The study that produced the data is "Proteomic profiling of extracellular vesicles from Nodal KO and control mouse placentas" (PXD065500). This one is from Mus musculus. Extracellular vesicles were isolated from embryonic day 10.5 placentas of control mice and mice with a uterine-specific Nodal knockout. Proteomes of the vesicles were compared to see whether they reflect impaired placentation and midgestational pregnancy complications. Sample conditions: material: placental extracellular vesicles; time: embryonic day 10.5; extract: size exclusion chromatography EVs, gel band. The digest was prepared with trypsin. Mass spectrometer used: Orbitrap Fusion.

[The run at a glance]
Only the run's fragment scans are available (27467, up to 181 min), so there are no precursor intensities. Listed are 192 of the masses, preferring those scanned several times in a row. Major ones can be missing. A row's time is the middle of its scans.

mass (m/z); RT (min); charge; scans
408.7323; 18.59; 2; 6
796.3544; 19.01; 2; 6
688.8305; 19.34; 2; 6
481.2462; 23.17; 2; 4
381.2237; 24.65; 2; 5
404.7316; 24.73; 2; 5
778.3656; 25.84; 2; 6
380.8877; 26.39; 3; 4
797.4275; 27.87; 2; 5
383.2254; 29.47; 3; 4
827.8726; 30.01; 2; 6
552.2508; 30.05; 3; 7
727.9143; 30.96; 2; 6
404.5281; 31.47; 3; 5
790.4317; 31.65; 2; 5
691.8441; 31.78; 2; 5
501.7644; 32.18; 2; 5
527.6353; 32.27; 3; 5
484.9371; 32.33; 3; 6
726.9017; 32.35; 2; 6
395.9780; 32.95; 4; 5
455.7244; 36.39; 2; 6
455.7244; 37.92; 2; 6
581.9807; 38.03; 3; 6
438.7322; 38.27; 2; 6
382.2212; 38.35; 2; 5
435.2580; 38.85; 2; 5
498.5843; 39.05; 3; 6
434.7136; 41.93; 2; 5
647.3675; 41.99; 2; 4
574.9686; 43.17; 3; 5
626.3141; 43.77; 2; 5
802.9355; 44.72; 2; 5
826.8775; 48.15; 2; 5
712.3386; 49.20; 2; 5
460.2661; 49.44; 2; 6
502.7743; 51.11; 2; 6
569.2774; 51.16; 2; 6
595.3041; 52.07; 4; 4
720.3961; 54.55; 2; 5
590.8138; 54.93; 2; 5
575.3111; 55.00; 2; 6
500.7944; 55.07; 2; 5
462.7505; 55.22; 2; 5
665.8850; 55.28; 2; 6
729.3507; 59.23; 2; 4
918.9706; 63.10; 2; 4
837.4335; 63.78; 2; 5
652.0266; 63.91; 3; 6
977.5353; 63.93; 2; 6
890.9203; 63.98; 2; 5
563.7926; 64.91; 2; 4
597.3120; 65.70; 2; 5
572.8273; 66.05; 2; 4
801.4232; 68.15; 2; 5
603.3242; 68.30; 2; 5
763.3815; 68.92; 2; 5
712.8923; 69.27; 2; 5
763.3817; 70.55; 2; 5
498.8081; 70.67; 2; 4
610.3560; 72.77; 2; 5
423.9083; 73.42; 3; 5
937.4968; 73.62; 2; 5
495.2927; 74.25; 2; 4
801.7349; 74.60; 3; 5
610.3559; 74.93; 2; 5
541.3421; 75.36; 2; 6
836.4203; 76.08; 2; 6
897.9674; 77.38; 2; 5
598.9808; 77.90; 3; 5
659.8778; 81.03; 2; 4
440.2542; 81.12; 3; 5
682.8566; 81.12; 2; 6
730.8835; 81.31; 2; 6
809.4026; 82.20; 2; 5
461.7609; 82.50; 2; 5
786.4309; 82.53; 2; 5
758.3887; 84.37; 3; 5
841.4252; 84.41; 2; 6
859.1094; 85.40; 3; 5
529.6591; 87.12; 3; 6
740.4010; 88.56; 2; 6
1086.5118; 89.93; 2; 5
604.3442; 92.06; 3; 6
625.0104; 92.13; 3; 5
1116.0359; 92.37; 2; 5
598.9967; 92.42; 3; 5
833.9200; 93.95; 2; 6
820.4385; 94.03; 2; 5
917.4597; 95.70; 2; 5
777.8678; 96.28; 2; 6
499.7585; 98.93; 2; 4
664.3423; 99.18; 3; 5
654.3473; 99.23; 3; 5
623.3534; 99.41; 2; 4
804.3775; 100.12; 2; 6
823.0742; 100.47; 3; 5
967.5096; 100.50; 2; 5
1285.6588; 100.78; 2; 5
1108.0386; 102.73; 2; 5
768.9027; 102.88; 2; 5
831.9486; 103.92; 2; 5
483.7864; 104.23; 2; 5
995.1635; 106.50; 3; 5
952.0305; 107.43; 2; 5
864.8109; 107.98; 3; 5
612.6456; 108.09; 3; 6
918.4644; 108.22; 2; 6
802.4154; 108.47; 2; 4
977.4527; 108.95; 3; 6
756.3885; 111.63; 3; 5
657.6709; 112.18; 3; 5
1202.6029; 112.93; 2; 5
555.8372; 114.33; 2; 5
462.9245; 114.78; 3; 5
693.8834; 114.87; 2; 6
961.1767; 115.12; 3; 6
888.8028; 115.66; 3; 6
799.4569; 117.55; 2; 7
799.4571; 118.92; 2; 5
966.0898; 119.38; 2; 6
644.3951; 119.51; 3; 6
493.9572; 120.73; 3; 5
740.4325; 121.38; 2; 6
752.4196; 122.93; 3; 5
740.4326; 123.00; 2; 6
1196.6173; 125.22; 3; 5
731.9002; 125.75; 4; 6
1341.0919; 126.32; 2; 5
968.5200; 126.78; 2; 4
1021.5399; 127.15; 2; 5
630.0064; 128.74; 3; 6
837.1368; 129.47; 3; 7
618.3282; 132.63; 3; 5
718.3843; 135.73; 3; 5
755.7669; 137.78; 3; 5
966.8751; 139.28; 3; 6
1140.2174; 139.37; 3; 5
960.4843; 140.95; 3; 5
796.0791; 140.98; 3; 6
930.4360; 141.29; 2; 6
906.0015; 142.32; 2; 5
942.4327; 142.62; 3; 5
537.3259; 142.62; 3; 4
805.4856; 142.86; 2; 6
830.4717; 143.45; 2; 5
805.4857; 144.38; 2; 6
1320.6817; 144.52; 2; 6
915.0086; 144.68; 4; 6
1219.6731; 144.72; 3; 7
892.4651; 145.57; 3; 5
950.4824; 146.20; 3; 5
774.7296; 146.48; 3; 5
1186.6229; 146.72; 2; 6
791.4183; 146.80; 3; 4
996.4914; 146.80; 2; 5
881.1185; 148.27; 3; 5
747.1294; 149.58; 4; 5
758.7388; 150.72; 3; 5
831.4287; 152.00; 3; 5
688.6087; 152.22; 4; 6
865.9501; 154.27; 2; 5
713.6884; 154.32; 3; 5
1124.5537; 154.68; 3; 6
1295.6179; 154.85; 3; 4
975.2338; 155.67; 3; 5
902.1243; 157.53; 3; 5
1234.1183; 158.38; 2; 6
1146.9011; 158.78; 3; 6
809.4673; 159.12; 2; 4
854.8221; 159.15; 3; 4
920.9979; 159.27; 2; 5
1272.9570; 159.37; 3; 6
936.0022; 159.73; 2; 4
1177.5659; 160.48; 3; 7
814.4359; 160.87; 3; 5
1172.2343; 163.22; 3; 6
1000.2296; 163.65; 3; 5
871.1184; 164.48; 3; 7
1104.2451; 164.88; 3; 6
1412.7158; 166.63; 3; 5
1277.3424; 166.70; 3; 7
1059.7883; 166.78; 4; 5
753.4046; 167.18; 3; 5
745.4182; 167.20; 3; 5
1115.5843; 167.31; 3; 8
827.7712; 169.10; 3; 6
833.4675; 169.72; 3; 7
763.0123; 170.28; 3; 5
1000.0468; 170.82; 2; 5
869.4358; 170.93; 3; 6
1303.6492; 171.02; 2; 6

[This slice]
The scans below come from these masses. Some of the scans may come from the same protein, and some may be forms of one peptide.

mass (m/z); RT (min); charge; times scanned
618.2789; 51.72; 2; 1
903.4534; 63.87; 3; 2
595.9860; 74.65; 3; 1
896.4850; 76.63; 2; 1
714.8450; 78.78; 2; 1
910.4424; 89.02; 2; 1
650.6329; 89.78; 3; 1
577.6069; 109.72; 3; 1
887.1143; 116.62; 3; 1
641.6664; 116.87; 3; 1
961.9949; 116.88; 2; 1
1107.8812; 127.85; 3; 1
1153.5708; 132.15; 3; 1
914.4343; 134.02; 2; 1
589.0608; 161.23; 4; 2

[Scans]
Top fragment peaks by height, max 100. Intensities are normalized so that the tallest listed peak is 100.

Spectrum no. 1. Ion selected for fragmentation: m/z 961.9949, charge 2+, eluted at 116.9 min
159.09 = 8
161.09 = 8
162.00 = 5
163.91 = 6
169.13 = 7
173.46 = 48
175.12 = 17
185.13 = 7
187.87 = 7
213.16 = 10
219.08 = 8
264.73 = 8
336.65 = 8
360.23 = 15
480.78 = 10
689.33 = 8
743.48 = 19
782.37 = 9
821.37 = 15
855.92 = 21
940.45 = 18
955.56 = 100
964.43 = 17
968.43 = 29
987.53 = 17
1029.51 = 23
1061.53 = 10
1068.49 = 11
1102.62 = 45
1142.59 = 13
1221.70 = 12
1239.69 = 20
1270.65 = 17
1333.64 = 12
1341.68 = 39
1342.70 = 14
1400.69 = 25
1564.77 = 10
Matched peaks: {"175.12": "y1", "743.48": "y6", "955.56": "y8", "1102.62": "y9", "1239.69": "y10", "1400.69": "y11", "782.37": "y12^2", "855.92": "y13^2", "213.16": "b2", "360.23": "b3", "821.37": "b6", "968.43": "b7", "940.45": "a7"}
Candidate peptides:
* VLFYC[+58.0055]HFPDLLLTQR | fairly high, 90%
Protein: Alpha-1,3/1,6-mannosyltransferase ALG2 (Alg2, Q9DBE8)
Likely also present: LLQQVAQIYQSIEFSR (2+), giving y8 1029.51, y9 1142.59, y10 1270.65, y11 1341.68

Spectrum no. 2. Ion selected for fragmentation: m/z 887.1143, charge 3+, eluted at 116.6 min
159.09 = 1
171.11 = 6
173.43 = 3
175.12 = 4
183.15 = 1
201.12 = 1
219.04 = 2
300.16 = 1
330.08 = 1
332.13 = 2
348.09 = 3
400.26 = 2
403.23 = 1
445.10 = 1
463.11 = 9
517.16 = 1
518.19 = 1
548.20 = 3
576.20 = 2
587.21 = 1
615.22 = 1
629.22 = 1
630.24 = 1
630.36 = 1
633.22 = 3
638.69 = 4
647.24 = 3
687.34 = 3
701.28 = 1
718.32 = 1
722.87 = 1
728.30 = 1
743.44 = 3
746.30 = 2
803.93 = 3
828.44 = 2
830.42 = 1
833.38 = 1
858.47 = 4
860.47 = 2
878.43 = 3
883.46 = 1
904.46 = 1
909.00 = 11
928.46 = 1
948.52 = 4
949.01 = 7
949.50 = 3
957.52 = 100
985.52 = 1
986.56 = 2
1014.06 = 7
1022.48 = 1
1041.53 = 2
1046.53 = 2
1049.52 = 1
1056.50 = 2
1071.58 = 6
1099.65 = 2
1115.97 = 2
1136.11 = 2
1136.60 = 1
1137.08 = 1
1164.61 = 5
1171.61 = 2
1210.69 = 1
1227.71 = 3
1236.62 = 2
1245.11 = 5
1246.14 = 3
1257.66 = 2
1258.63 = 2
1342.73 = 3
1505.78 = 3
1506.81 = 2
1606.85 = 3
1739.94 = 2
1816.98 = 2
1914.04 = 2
Matched peaks: {"175.12": "y1", "403.23": "y3", "630.36": "y5", "743.44": "y6", "858.47": "y7", "986.56": "y8", "1099.65": "y9", "1227.71": "y10", "1342.73": "y11", "1505.78": "y12", "1606.85": "y13", "803.93": "y13^2", "860.47": "y14^2", "1816.98": "y15", "909.00": "y15^2", "1914.04": "y16", "957.52": "y16^2", "1014.06": "y17^2", "1071.58": "y18^2", "1164.61": "y20^2", "1245.11": "y21^2", "830.42": "y21^3", "171.11": "b2", "332.13": "b3", "518.19": "b5", "633.22": "b6", "746.30": "b7", "1210.69": "y10-NH3", "948.52": "y16-H2O^2", "949.01": "y16-NH3^2", "1236.62": "y21-NH3^2", "728.30": "b7-H2O", "718.32": "a7", "219.04": "int(C[+58.0055]G)", "330.08": "int(C[+58.0055]GE-H2O)", "348.09": "int(C[+58.0055]GE)", "463.11": "int(C[+58.0055]GED)", "687.34": "int(PPLTYD)", "949.50": "y16-NH3^2 isotope", "1506.81": "y12 isotope"}
Candidate peptides:
* AVC[+58.0055]GEDLPPLTYDQLKDLNLLDR | fairly high, 90%
Protein: Lanosterol 14-alpha demethylase (Cyp51a1, Q8K0C4)

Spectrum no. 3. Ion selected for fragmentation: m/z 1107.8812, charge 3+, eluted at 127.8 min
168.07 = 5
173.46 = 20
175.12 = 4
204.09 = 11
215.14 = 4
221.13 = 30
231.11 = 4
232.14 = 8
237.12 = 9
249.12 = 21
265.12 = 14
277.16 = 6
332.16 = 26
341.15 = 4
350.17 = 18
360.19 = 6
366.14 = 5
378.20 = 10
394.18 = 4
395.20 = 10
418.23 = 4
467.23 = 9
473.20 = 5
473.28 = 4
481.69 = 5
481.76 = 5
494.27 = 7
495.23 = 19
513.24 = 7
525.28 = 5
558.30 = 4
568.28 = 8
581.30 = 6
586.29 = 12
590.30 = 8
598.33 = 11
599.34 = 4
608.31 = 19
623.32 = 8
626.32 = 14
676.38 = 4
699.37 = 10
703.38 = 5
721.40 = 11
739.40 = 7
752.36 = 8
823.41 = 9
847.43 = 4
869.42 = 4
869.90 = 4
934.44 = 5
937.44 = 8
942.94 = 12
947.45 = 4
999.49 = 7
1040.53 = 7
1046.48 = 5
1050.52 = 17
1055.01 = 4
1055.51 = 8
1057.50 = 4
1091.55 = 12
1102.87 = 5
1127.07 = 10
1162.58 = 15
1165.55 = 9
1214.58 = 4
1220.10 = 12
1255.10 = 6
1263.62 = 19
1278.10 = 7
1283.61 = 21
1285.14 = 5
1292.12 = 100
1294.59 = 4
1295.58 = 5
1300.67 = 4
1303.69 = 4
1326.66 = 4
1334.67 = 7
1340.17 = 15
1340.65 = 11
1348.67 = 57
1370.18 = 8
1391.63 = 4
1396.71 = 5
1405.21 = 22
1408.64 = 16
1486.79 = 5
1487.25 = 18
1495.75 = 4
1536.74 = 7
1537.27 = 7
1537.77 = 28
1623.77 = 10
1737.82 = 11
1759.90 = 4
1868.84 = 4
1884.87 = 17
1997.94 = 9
Matched peaks: {"175.12": "y1", "232.14": "y2", "395.20": "y3", "494.27": "y4", "623.32": "y5", "752.36": "y6", "823.41": "y7", "937.44": "y8", "1050.52": "y9", "1165.55": "y10", "1294.59": "y11", "1408.64": "y12", "1536.74": "y13", "1623.77": "y14", "1737.82": "y15", "869.42": "y15^2", "1884.87": "y16", "942.94": "y16^2", "999.49": "y17^2", "1091.55": "y19^2", "1127.07": "y20^2", "1162.58": "y21^2", "1220.10": "y22^2", "1263.62": "y23^2", "1292.12": "y24^2", "1348.67": "y25^2", "1405.21": "y26^2", "1537.27": "y28^2", "249.12": "b2", "350.17": "b3", "513.24": "b4", "626.32": "b5", "739.40": "b6", "1391.63": "y12-NH3", "934.44": "y16-NH3^2", "1255.10": "y23-NH3^2", "1283.61": "y24-NH3^2", "1340.17": "y25-NH3^2", "1396.71": "y26-NH3^2", "231.11": "b2-H2O", "332.16": "b3-H2O", "495.23": "b4-H2O", "608.31": "b5-H2O", "721.40": "b6-H2O", "221.13": "a2", "598.33": "a5", "237.12": "int(TY-CO)", "265.12": "int(TY)", "277.16": "int(YL)", "360.19": "int(TYL-H2O)", "378.20": "int(TYL)", "525.28": "int(FTYL)", "599.34": "a5 isotope", "1295.58": "y11 isotope", "1340.65": "y25-NH3^2 isotope"}
Candidate peptides:
* TFTYLLGSDAAALLFNSKNEDLNAEEVYGR | high, 99%
Protein: Lanosterol 14-alpha demethylase (Cyp51a1, Q8K0C4)

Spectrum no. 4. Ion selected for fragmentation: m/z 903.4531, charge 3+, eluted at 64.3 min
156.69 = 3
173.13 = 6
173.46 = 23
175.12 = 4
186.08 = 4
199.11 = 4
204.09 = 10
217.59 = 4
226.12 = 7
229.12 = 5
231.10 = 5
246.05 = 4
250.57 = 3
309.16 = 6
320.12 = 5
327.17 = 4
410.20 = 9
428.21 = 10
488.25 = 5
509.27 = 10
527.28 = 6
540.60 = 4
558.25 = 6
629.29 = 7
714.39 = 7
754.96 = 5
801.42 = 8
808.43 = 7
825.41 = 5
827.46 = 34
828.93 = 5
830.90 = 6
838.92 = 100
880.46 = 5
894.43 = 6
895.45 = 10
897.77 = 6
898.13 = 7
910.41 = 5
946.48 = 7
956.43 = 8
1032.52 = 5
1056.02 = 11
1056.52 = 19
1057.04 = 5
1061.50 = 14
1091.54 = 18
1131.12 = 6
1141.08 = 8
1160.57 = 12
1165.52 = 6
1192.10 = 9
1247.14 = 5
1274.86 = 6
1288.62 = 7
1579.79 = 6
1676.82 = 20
Matched peaks: {"175.12": "y1", "714.39": "y6", "801.42": "y7", "1061.50": "y9", "1160.57": "y10", "1288.62": "y11", "1579.79": "y14", "1676.82": "y15", "838.92": "y15^2", "895.45": "y16^2", "1056.02": "y19^2", "1091.54": "y20^2", "1141.08": "y21^2", "199.11": "b2", "327.17": "b3", "428.21": "b4", "527.28": "b5", "1032.52": "b10", "309.16": "b3-H2O", "410.20": "b4-H2O", "509.27": "b5-H2O", "897.77": "p-NH3^3", "226.12": "int(PQ)", "1056.52": "y19^2 isotope", "1057.04": "y19^2 2nd isotope"}
Candidate peptides:
* TPQTVAGYTIPPGHQVC[+58.0055]VSPTVNQR | fairly high, 90%
Protein: Lanosterol 14-alpha demethylase (Cyp51a1, Q8K0C4)

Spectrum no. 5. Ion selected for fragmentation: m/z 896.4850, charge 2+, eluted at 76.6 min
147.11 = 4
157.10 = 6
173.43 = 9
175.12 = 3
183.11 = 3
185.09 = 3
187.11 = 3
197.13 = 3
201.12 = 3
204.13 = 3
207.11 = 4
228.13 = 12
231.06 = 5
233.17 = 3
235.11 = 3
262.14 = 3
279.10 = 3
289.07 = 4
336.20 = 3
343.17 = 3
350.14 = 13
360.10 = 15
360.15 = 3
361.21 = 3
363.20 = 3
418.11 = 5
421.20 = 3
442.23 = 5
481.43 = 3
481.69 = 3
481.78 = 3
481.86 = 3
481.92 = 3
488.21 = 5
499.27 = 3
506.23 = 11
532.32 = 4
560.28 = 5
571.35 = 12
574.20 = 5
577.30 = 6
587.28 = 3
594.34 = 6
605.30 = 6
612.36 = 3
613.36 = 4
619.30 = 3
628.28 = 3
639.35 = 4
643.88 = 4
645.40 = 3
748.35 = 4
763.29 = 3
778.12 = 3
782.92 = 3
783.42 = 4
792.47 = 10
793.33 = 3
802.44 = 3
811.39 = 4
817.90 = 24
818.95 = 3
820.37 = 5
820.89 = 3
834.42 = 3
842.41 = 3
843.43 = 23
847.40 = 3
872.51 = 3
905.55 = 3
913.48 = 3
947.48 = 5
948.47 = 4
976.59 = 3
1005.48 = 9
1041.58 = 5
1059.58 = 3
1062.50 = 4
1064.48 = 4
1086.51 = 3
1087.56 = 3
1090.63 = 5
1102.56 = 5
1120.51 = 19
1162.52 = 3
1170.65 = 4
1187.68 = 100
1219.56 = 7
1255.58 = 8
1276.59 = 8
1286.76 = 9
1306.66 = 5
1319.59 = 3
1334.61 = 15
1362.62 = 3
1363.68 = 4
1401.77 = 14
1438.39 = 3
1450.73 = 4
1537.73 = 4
Matched peaks: {"147.11": "y1", "532.32": "y4", "645.40": "y5", "792.47": "y6", "905.55": "y7", "976.59": "y8", "1090.63": "y9", "1187.68": "y10", "594.34": "y10^2", "1286.76": "y11", "643.88": "y11^2", "1401.77": "y12", "782.92": "y13^2", "157.10": "b2", "228.13": "b3", "506.23": "b5", "605.30": "b6", "1170.65": "y10-NH3", "488.21": "b5-H2O", "587.28": "b6-H2O", "577.30": "a6", "350.14": "int(AYD)", "783.42": "y13^2 isotope"}
Candidate peptides:
* GVAYDVPNAIFLEQKK | high, 99%
Protein: Lanosterol 14-alpha demethylase (Cyp51a1, Q8K0C4)

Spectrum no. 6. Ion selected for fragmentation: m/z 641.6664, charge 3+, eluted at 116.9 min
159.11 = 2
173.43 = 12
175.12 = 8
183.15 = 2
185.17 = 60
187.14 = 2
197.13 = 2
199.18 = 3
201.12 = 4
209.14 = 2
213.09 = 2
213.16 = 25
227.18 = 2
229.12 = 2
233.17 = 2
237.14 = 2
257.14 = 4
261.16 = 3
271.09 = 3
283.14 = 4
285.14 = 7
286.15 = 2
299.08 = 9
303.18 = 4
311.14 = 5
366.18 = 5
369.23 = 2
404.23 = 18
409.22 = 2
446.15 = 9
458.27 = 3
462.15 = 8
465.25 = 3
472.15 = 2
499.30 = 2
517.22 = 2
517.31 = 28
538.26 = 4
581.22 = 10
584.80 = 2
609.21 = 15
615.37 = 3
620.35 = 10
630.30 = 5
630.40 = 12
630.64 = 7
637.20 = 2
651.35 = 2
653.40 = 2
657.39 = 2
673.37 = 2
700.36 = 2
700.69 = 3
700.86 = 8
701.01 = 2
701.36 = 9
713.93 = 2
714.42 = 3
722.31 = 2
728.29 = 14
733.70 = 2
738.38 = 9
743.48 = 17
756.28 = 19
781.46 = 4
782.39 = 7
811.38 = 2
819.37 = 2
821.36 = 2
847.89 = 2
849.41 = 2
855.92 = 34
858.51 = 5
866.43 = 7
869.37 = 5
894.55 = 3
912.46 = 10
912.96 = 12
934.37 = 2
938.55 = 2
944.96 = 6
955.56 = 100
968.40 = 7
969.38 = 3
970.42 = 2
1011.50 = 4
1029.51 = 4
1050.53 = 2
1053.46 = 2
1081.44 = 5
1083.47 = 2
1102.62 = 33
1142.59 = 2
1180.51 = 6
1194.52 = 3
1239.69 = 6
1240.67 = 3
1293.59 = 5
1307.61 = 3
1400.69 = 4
The same neutral mass as scan 1, at another charge and at about the same time. Recurring here: that scan's b6, y1, y6, y8, y9, y10, y11 and y13^2.
Matched peaks: {"175.12": "y1", "303.18": "y2", "404.23": "y3", "517.31": "y4", "630.40": "y5", "743.48": "y6", "858.51": "y7", "955.56": "y8", "1102.62": "y9", "1239.69": "y10", "620.35": "y10^2", "1400.69": "y11", "700.86": "y11^2", "782.39": "y12^2", "855.92": "y13^2", "912.46": "y14^2", "213.16": "b2", "821.36": "b6", "1180.51": "b9", "1293.59": "b10", "286.15": "y2-NH3", "499.30": "y4-H2O", "866.43": "b14-NH3^2", "185.17": "a2", "201.12": "int(DL-CO)", "213.09": "int(PD)", "229.12": "int(DL)", "233.17": "int(LF-CO)", "257.14": "int(HF-CO)", "261.16": "int(LF)", "271.09": "int(C[+58.0055]H-CO)", "283.14": "int(FY-CO)", "285.14": "int(HF)", "299.08": "int(C[+58.0055]H)", "311.14": "int(FY)", "446.15": "int(C[+58.0055]HF)", "462.15": "int(YC[+58.0055]H)", "472.15": "int(FYC[+58.0055])", "609.21": "int(FYC[+58.0055]H)", "701.36": "y11^2 isotope", "912.96": "y14^2 isotope"}
Candidate peptides:
* VLFYC[+58.0055]HFPDLLLTQR | fairly high, 90%
Protein: Alpha-1,3/1,6-mannosyltransferase ALG2 (Alg2, Q9DBE8)
Likely also present: LLQQVAQIYQSIEFSR (3+), giving b2 227.18, y3 409.22, y4 538.26, y5 651.35, b6 653.40, y6 738.38, b7 781.46, b8 894.55, y8 1029.51, y9 1142.59

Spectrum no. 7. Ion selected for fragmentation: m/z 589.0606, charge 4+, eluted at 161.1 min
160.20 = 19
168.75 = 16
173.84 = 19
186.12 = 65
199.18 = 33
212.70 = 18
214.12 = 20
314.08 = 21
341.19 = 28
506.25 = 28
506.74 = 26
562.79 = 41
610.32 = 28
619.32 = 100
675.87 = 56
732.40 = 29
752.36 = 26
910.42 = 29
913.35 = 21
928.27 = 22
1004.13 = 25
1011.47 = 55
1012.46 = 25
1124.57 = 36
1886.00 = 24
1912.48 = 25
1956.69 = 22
Matched peaks: {"341.19": "y3", "752.36": "y6", "910.42": "y8", "1011.47": "y9", "506.25": "y9^2", "1124.57": "y10", "562.79": "y10^2", "619.32": "y11^2", "675.87": "y12^2", "732.40": "y13^2", "214.12": "b2", "610.32": "y11-H2O^2", "186.12": "a2", "506.74": "y9^2 isotope", "1012.46": "y9 isotope"}
Candidate peptides:
* NVFEALSELIILTASHC[+58.0055]LHGK | fairly high, 90%
Protein: Lanosterol 14-alpha demethylase (Cyp51a1, Q8K0C4)

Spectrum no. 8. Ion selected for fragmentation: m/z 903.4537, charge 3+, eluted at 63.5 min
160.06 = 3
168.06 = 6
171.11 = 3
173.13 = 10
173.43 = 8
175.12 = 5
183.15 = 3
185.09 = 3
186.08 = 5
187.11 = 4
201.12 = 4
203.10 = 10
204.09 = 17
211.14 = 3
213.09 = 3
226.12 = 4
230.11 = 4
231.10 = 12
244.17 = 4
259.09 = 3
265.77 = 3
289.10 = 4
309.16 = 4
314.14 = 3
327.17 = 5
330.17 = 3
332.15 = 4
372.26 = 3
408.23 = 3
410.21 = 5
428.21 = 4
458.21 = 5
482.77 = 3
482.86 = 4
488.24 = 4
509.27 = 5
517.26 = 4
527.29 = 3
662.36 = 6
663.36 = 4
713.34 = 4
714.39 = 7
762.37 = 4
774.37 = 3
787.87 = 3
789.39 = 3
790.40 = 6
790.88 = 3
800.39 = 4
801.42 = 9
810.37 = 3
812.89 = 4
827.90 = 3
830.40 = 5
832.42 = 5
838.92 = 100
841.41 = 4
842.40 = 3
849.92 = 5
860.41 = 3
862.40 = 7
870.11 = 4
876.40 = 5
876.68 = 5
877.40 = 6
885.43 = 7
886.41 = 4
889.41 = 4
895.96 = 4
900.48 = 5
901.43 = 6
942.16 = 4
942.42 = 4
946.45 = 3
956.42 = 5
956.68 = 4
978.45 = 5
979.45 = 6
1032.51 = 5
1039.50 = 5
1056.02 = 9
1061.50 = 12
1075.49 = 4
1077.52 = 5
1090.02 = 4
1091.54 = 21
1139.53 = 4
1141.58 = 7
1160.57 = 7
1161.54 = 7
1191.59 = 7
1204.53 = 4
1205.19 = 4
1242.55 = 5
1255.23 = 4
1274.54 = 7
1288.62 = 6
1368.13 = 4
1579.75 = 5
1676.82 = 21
The same precursor as scan 4. Shared peaks include scan 4's y9, y10, y11, y14, y15, y15^2, y19^2 and y20^2.
Matched peaks: {"175.12": "y1", "714.39": "y6", "801.42": "y7", "900.48": "y8", "1061.50": "y9", "1160.57": "y10", "1288.62": "y11", "713.34": "y12^2", "1579.75": "y14", "790.40": "y14^2", "1676.82": "y15", "838.92": "y15^2", "1056.02": "y19^2", "1091.54": "y20^2", "1191.59": "y22^2", "327.17": "b3", "428.21": "b4", "527.29": "b5", "1032.51": "b10", "830.40": "y15-NH3^2", "309.16": "b3-H2O", "410.21": "b4-H2O", "509.27": "b5-H2O", "800.39": "b8-H2O", "901.43": "b9-H2O", "171.11": "a2", "173.13": "int(TV-CO)", "183.15": "int(IP-CO)", "185.09": "int(SP)", "187.11": "int(VS)", "201.12": "int(TV)", "211.14": "int(IP)", "226.12": "int(PQ)", "230.11": "int(QT)", "790.88": "y14^2 isotope"}
Candidate peptides:
* TPQTVAGYTIPPGHQVC[+58.0055]VSPTVNQR | fairly high, 90%
Protein: Lanosterol 14-alpha demethylase (Cyp51a1, Q8K0C4)

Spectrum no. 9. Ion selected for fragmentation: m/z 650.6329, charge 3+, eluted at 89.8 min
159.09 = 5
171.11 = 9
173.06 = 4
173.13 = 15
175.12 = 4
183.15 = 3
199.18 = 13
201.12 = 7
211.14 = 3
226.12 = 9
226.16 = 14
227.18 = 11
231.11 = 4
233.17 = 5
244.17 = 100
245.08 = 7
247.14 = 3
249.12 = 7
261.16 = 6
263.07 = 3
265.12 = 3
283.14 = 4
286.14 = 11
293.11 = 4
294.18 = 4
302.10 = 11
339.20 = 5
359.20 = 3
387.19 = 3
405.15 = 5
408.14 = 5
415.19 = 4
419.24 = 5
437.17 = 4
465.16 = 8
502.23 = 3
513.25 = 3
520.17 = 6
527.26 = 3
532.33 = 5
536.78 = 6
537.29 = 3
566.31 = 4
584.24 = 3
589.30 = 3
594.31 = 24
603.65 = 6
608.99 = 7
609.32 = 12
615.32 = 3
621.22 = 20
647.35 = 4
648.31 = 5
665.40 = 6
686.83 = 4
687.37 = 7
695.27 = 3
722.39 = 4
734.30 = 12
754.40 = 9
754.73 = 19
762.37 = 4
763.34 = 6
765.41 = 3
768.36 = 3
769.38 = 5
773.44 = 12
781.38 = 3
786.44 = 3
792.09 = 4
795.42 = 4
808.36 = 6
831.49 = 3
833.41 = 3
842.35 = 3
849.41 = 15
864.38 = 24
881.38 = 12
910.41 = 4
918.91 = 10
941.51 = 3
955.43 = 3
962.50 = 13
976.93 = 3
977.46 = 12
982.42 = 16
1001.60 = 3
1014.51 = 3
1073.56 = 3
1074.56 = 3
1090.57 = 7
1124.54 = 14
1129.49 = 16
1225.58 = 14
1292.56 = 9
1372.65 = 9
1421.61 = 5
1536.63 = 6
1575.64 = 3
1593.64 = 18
Matched peaks: {"244.17": "y2", "359.20": "y3", "648.31": "y5", "763.34": "y6", "864.38": "y7", "977.46": "y8", "1124.54": "y9", "1225.58": "y10", "1372.65": "y11", "686.83": "y11^2", "768.36": "y12^2", "918.91": "y15^2", "171.11": "b2", "286.14": "b3", "415.19": "b4", "226.16": "y2-H2O", "910.41": "y15-NH3^2", "808.36": "b7-H2O", "955.43": "b8-H2O", "387.19": "a4", "302.10": "int(GDE)", "405.15": "int(DC[+58.0055]K)", "408.14": "int(DEY)", "465.16": "int(GDEY)", "520.17": "int(DC[+58.0055]KD)"}
Candidate peptides:
* IGDEYFTFITDC[+58.0055]KDPK | fairly high, 90%
Protein: T-complex protein 1 subunit gamma (Cct3, P80318)

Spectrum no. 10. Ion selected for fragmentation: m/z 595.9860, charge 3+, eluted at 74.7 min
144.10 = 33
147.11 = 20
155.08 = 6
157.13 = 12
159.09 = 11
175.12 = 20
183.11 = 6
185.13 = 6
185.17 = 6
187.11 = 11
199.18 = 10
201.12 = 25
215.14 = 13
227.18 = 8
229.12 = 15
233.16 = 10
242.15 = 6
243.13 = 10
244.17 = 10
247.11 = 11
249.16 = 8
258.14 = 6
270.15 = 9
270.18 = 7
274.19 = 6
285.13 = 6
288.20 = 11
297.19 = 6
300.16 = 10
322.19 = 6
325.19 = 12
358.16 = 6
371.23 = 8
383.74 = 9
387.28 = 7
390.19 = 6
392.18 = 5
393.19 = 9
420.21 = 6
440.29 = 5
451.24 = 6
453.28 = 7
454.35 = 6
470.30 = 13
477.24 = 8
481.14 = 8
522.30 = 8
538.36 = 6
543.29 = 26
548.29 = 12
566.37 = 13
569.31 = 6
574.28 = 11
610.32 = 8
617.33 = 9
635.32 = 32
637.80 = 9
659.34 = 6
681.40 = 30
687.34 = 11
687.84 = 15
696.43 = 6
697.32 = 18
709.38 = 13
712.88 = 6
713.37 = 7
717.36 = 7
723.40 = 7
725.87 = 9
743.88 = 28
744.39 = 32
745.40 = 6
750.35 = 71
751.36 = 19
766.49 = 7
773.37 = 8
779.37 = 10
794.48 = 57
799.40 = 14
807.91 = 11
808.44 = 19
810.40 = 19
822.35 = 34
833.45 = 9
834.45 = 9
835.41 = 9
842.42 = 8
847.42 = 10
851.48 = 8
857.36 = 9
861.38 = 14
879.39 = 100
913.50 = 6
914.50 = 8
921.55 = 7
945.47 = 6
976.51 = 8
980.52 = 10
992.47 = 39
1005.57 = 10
Matched peaks: {"175.12": "y1", "288.20": "y2", "387.28": "y3", "548.29": "y4", "635.32": "y5", "750.35": "y6", "879.39": "y7", "992.47": "y8", "229.12": "b2", "470.30": "b4", "681.40": "b7", "794.48": "b8", "861.38": "y7-H2O", "201.12": "a2", "766.49": "a8", "325.19": "int(IPGG)", "358.16": "int(IED)", "371.23": "int(EKI)", "751.36": "y6 isotope"}
Candidate peptides:
* VEKIPGGIIEDSC[+58.0055]VLR | fairly high, 90%
Protein: T-complex protein 1 subunit gamma (Cct3, P80318)

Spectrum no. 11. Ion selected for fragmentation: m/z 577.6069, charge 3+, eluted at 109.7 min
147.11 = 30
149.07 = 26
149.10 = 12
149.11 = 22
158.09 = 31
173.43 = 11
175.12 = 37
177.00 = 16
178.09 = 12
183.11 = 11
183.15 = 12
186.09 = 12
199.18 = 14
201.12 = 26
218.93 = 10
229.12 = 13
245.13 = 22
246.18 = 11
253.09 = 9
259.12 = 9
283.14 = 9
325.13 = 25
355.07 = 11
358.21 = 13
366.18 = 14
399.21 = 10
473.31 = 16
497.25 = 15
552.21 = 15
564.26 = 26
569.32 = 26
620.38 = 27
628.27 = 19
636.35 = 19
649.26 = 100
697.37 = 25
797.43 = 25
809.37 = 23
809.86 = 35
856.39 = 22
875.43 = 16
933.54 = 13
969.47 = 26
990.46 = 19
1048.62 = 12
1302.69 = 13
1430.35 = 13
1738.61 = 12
Matched peaks: {"175.12": "y1", "552.21": "y4", "649.26": "y5", "325.13": "y5^2", "875.43": "y7", "990.46": "y8", "564.26": "y9^2", "809.37": "y13^2", "229.12": "b2", "856.39": "b7", "969.47": "b8", "158.09": "y1-NH3", "201.12": "a2", "253.09": "int(HD)", "366.18": "int(DLH)", "809.86": "y13^2 isotope"}
Candidate peptides:
* IDFDLHDLIPSC[+58.0055]ER | fairly high, 90%
Protein: Peroxisomal coenzyme A diphosphatase NUDT7 (Nudt7, Q99P30)
Likely also present: LPFTPLSYIQGLSHR (3+), giving b3 358.21, y3 399.21, y5 569.32, y6 697.37

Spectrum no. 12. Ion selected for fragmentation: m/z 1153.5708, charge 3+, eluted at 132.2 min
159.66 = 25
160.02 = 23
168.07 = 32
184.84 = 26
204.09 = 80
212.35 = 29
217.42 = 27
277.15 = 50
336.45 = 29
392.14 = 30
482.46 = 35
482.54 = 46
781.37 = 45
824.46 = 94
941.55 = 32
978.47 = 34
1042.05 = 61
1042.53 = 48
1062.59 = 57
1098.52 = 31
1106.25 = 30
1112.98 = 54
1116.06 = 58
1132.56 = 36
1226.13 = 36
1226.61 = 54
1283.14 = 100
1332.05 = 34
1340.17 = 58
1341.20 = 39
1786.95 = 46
Matched peaks: {"824.46": "y7", "1062.59": "y9", "1042.53": "y18^2", "1116.06": "y19^2", "1283.14": "y22^2", "277.15": "b2", "781.37": "b6", "392.14": "int(EFD)"}
Candidate peptides:
* LYEFDLINGYFPTVN[Deamidated]YTTMIHTPENPVIR | medium, 80%
* anything else | very low, 20%
Protein: Lanosterol 14-alpha demethylase (Cyp51a1, Q8K0C4), if the peptide is right

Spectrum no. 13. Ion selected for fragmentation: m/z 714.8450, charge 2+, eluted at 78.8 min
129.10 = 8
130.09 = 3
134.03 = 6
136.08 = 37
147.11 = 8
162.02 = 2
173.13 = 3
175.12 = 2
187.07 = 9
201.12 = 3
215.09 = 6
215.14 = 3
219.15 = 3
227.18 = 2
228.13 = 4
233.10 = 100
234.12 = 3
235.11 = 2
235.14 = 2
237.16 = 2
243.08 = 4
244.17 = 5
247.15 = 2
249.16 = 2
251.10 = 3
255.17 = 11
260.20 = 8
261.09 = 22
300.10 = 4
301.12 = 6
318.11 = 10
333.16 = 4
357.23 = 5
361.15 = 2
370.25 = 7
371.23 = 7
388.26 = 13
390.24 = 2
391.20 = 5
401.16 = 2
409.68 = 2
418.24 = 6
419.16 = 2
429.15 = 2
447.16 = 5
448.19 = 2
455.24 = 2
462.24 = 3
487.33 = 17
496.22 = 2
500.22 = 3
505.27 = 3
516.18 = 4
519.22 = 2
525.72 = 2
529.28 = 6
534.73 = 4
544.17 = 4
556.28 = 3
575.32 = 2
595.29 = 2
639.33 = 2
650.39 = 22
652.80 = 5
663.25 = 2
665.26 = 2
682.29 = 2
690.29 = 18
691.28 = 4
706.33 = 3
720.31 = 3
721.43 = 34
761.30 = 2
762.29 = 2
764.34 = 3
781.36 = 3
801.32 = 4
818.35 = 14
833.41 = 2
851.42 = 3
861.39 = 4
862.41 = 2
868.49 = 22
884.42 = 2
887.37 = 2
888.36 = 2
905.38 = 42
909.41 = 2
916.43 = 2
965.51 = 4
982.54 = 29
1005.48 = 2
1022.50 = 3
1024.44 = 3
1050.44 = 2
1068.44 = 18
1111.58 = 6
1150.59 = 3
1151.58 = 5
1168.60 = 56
Matched peaks: {"147.11": "y1", "260.20": "y2", "388.26": "y3", "487.33": "y4", "650.39": "y5", "721.43": "y6", "868.49": "y7", "982.54": "y8", "1111.58": "y9", "1168.60": "y10", "261.09": "b2", "318.11": "b3", "447.16": "b4", "129.10": "y1-H2O", "130.09": "y1-NH3", "370.25": "y3-H2O", "371.23": "y3-NH3", "965.51": "y8-NH3", "1150.59": "y10-H2O", "1151.58": "y10-NH3", "243.08": "b2-H2O", "300.10": "b3-H2O", "429.15": "b4-H2O", "544.17": "b5-NH3", "761.30": "b7-H2O", "134.03": "a1", "233.10": "a2", "419.16": "a4", "706.33": "p-NH3^2", "187.07": "int(GE)", "228.13": "int(VQ)", "235.11": "int(AY)", "301.12": "int(GEN)", "333.16": "int(NFA)", "391.20": "int(YVQ)", "448.19": "int(GENF)", "462.24": "int(AYVQ)", "496.22": "int(NFAY)", "136.08": "Imm-Y", "762.29": "b7-H2O isotope"}
Candidate peptides:
* C[+58.0055]VGENFAYVQIK | fairly high, 90%
Protein: Lanosterol 14-alpha demethylase (Cyp51a1, Q8K0C4)

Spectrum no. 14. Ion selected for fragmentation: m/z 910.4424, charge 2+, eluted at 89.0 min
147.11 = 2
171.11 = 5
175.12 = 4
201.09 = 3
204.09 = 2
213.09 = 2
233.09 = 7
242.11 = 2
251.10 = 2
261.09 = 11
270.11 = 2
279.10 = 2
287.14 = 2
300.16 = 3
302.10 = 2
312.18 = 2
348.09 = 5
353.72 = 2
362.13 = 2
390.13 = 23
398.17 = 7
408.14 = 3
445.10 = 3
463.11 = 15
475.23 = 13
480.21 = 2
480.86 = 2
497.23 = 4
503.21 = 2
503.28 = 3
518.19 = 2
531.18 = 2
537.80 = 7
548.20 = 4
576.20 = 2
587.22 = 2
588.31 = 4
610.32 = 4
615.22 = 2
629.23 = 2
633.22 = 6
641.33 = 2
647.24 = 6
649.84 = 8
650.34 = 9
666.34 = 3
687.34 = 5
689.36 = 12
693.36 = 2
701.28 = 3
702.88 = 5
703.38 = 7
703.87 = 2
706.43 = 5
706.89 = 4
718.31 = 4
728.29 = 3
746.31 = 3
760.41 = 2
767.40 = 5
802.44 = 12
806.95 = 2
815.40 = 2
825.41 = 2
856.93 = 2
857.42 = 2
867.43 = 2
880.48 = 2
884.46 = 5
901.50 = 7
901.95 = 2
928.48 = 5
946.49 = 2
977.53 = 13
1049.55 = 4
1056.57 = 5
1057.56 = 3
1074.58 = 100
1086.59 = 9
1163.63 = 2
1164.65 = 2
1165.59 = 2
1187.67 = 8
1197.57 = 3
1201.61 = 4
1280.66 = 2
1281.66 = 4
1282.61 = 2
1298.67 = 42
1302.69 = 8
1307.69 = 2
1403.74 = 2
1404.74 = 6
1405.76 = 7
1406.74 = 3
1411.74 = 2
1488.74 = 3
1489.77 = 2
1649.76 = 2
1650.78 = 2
Relative to scan 2, the neutral mass is about 839.45 Da lighter. The peaks in common include that scan's b2, b5, b6 and b7. Shifted by that mass: that scan's y8 to 147.11 (y1 here), y11 to 503.28 (y4 here), y12 to 666.34 (y5 here), y13 to 767.40 (y6 here), y15 to 977.53 (y8 here).
Matched peaks: {"147.11": "y1", "503.28": "y4", "666.34": "y5", "767.40": "y6", "880.48": "y7", "977.53": "y8", "1074.58": "y9", "537.80": "y9^2", "1187.67": "y10", "1302.69": "y11", "1488.74": "y13", "1649.76": "y14", "171.11": "b2", "518.19": "b5", "633.22": "b6", "746.31": "b7", "1056.57": "y9-H2O", "1057.56": "y9-NH3", "615.22": "b6-H2O", "728.29": "b7-H2O", "718.31": "a7", "302.10": "int(GED)", "348.09": "int(C[+58.0055]GE)", "463.11": "int(C[+58.0055]GED)", "687.34": "int(PPLTYD)", "1650.78": "y14 isotope"}
Candidate peptides:
* AVC[+58.0055]GEDLPPLTYDQLK | fairly high, 90%
Protein: Lanosterol 14-alpha demethylase (Cyp51a1, Q8K0C4)

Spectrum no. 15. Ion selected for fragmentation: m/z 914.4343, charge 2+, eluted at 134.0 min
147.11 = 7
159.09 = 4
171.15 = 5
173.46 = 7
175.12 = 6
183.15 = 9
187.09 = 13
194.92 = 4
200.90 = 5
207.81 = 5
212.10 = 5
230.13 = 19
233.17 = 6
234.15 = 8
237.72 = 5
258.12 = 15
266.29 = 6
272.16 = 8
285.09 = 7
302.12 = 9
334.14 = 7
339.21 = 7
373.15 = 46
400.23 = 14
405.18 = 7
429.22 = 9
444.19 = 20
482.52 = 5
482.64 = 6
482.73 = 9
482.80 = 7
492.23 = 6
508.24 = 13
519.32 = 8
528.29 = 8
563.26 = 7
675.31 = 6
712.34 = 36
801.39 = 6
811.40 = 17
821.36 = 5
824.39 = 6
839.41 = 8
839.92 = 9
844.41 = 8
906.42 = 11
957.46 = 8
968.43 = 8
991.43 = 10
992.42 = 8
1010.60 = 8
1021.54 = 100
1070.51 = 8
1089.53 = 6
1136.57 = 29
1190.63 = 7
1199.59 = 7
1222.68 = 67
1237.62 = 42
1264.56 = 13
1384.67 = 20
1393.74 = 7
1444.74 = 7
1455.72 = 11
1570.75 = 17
Matched peaks: {"147.11": "y1", "234.15": "y2", "508.24": "y4", "712.34": "y6", "811.40": "y7", "1021.54": "y9", "1136.57": "y10", "1237.62": "y11", "1384.67": "y12", "1455.72": "y13", "1570.75": "y14", "258.12": "b2", "373.15": "b3", "444.19": "b4", "230.13": "a2", "302.12": "int(WD)", "334.14": "int(DAF)", "159.09": "Imm-W"}
Candidate peptides:
* AWDAFTDPLVGFC[+58.0055]ISK | fairly high, 90%
Protein: Sodium-dependent lysophosphatidylcholine symporter 1 (Mfsd2a, Q9DA75)
Likely also present: GMVFGIPDGVLELVPQR (2+), giving y1 175.12, y3 400.23, b5 492.23, y9 1010.60, y11 1222.68

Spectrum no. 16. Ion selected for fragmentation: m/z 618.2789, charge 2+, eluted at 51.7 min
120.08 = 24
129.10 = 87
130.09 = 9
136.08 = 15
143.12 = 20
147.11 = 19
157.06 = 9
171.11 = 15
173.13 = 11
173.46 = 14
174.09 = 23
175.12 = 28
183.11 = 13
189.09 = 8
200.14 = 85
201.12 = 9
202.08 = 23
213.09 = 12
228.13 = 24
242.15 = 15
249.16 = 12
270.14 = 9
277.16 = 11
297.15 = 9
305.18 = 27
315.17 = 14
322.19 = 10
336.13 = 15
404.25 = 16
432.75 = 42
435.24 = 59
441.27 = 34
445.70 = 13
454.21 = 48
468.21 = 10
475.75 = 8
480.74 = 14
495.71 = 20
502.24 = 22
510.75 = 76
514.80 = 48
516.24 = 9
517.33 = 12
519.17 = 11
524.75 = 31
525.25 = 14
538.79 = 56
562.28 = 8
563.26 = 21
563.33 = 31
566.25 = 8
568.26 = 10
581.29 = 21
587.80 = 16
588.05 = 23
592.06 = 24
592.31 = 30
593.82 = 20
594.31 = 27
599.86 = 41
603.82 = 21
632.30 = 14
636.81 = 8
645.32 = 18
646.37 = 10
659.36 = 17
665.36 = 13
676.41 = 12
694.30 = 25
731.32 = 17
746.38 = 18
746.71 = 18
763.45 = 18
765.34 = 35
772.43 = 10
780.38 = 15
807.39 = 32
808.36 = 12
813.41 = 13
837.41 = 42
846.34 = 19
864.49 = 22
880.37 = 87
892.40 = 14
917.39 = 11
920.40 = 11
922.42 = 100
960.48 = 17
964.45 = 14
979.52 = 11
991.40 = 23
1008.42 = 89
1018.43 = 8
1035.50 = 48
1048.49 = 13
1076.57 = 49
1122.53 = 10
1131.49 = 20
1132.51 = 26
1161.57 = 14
Matched peaks: {"175.12": "y1", "336.13": "y2", "563.26": "y4", "694.30": "y5", "765.34": "y6", "880.37": "y7", "1008.42": "y8", "228.13": "b2", "991.40": "y8-NH3", "495.71": "y8-H2O^2", "200.14": "a2"}
Candidate peptides:
* NLQDAMQVC[+58.0055]R | fairly high, 90%
Protein: T-complex protein 1 subunit gamma (Cct3, P80318)

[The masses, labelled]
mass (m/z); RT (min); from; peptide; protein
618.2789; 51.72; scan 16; NLQDAMQVC[+58.0055]R; Cct3
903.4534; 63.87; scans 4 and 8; TPQTVAGYTIPPGHQVC[+58.0055]VSPTVNQR; Cyp51a1
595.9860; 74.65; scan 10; VEKIPGGIIEDSC[+58.0055]VLR; Cct3
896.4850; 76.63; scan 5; GVAYDVPNAIFLEQKK; Cyp51a1
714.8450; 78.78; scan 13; C[+58.0055]VGENFAYVQIK; Cyp51a1
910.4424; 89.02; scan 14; AVC[+58.0055]GEDLPPLTYDQLK; Cyp51a1
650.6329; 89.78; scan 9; IGDEYFTFITDC[+58.0055]KDPK; Cct3
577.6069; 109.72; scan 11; IDFDLHDLIPSC[+58.0055]ER; Nudt7
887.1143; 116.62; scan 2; AVC[+58.0055]GEDLPPLTYDQLKDLNLLDR; Cyp51a1
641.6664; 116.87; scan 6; VLFYC[+58.0055]HFPDLLLTQR; Alg2
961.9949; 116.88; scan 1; VLFYC[+58.0055]HFPDLLLTQR; Alg2
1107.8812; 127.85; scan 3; TFTYLLGSDAAALLFNSKNEDLNAEEVYGR; Cyp51a1
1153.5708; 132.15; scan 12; LYEFDLINGYFPTVN[Deamidated]YTTMIHTPENPVIR (uncertain); Cyp51a1, if the peptide is right
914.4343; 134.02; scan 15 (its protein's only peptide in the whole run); AWDAFTDPLVGFC[+58.0055]ISK; Mfsd2a (rests on one peptide)
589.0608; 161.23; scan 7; NVFEALSELIILTASHC[+58.0055]LHGK; Cyp51a1

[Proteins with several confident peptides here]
- Scans 2, 3, 4, 5, 7, 8, 13 and 14: 7 peptides of Lanosterol 14-alpha demethylase (Cyp51a1, Q8K0C4). These scans cover residues 104-133, 142-157, 193-213, 343-365, 386-410 and 449-460 of its 503 residues. Scan 12 may belong here too.
- Scans 9, 10 and 16: 3 peptides of T-complex protein 1 subunit gamma (Cct3, P80318). These scans cover residues 201-216, 355-370 and 390-399 of its 545 residues.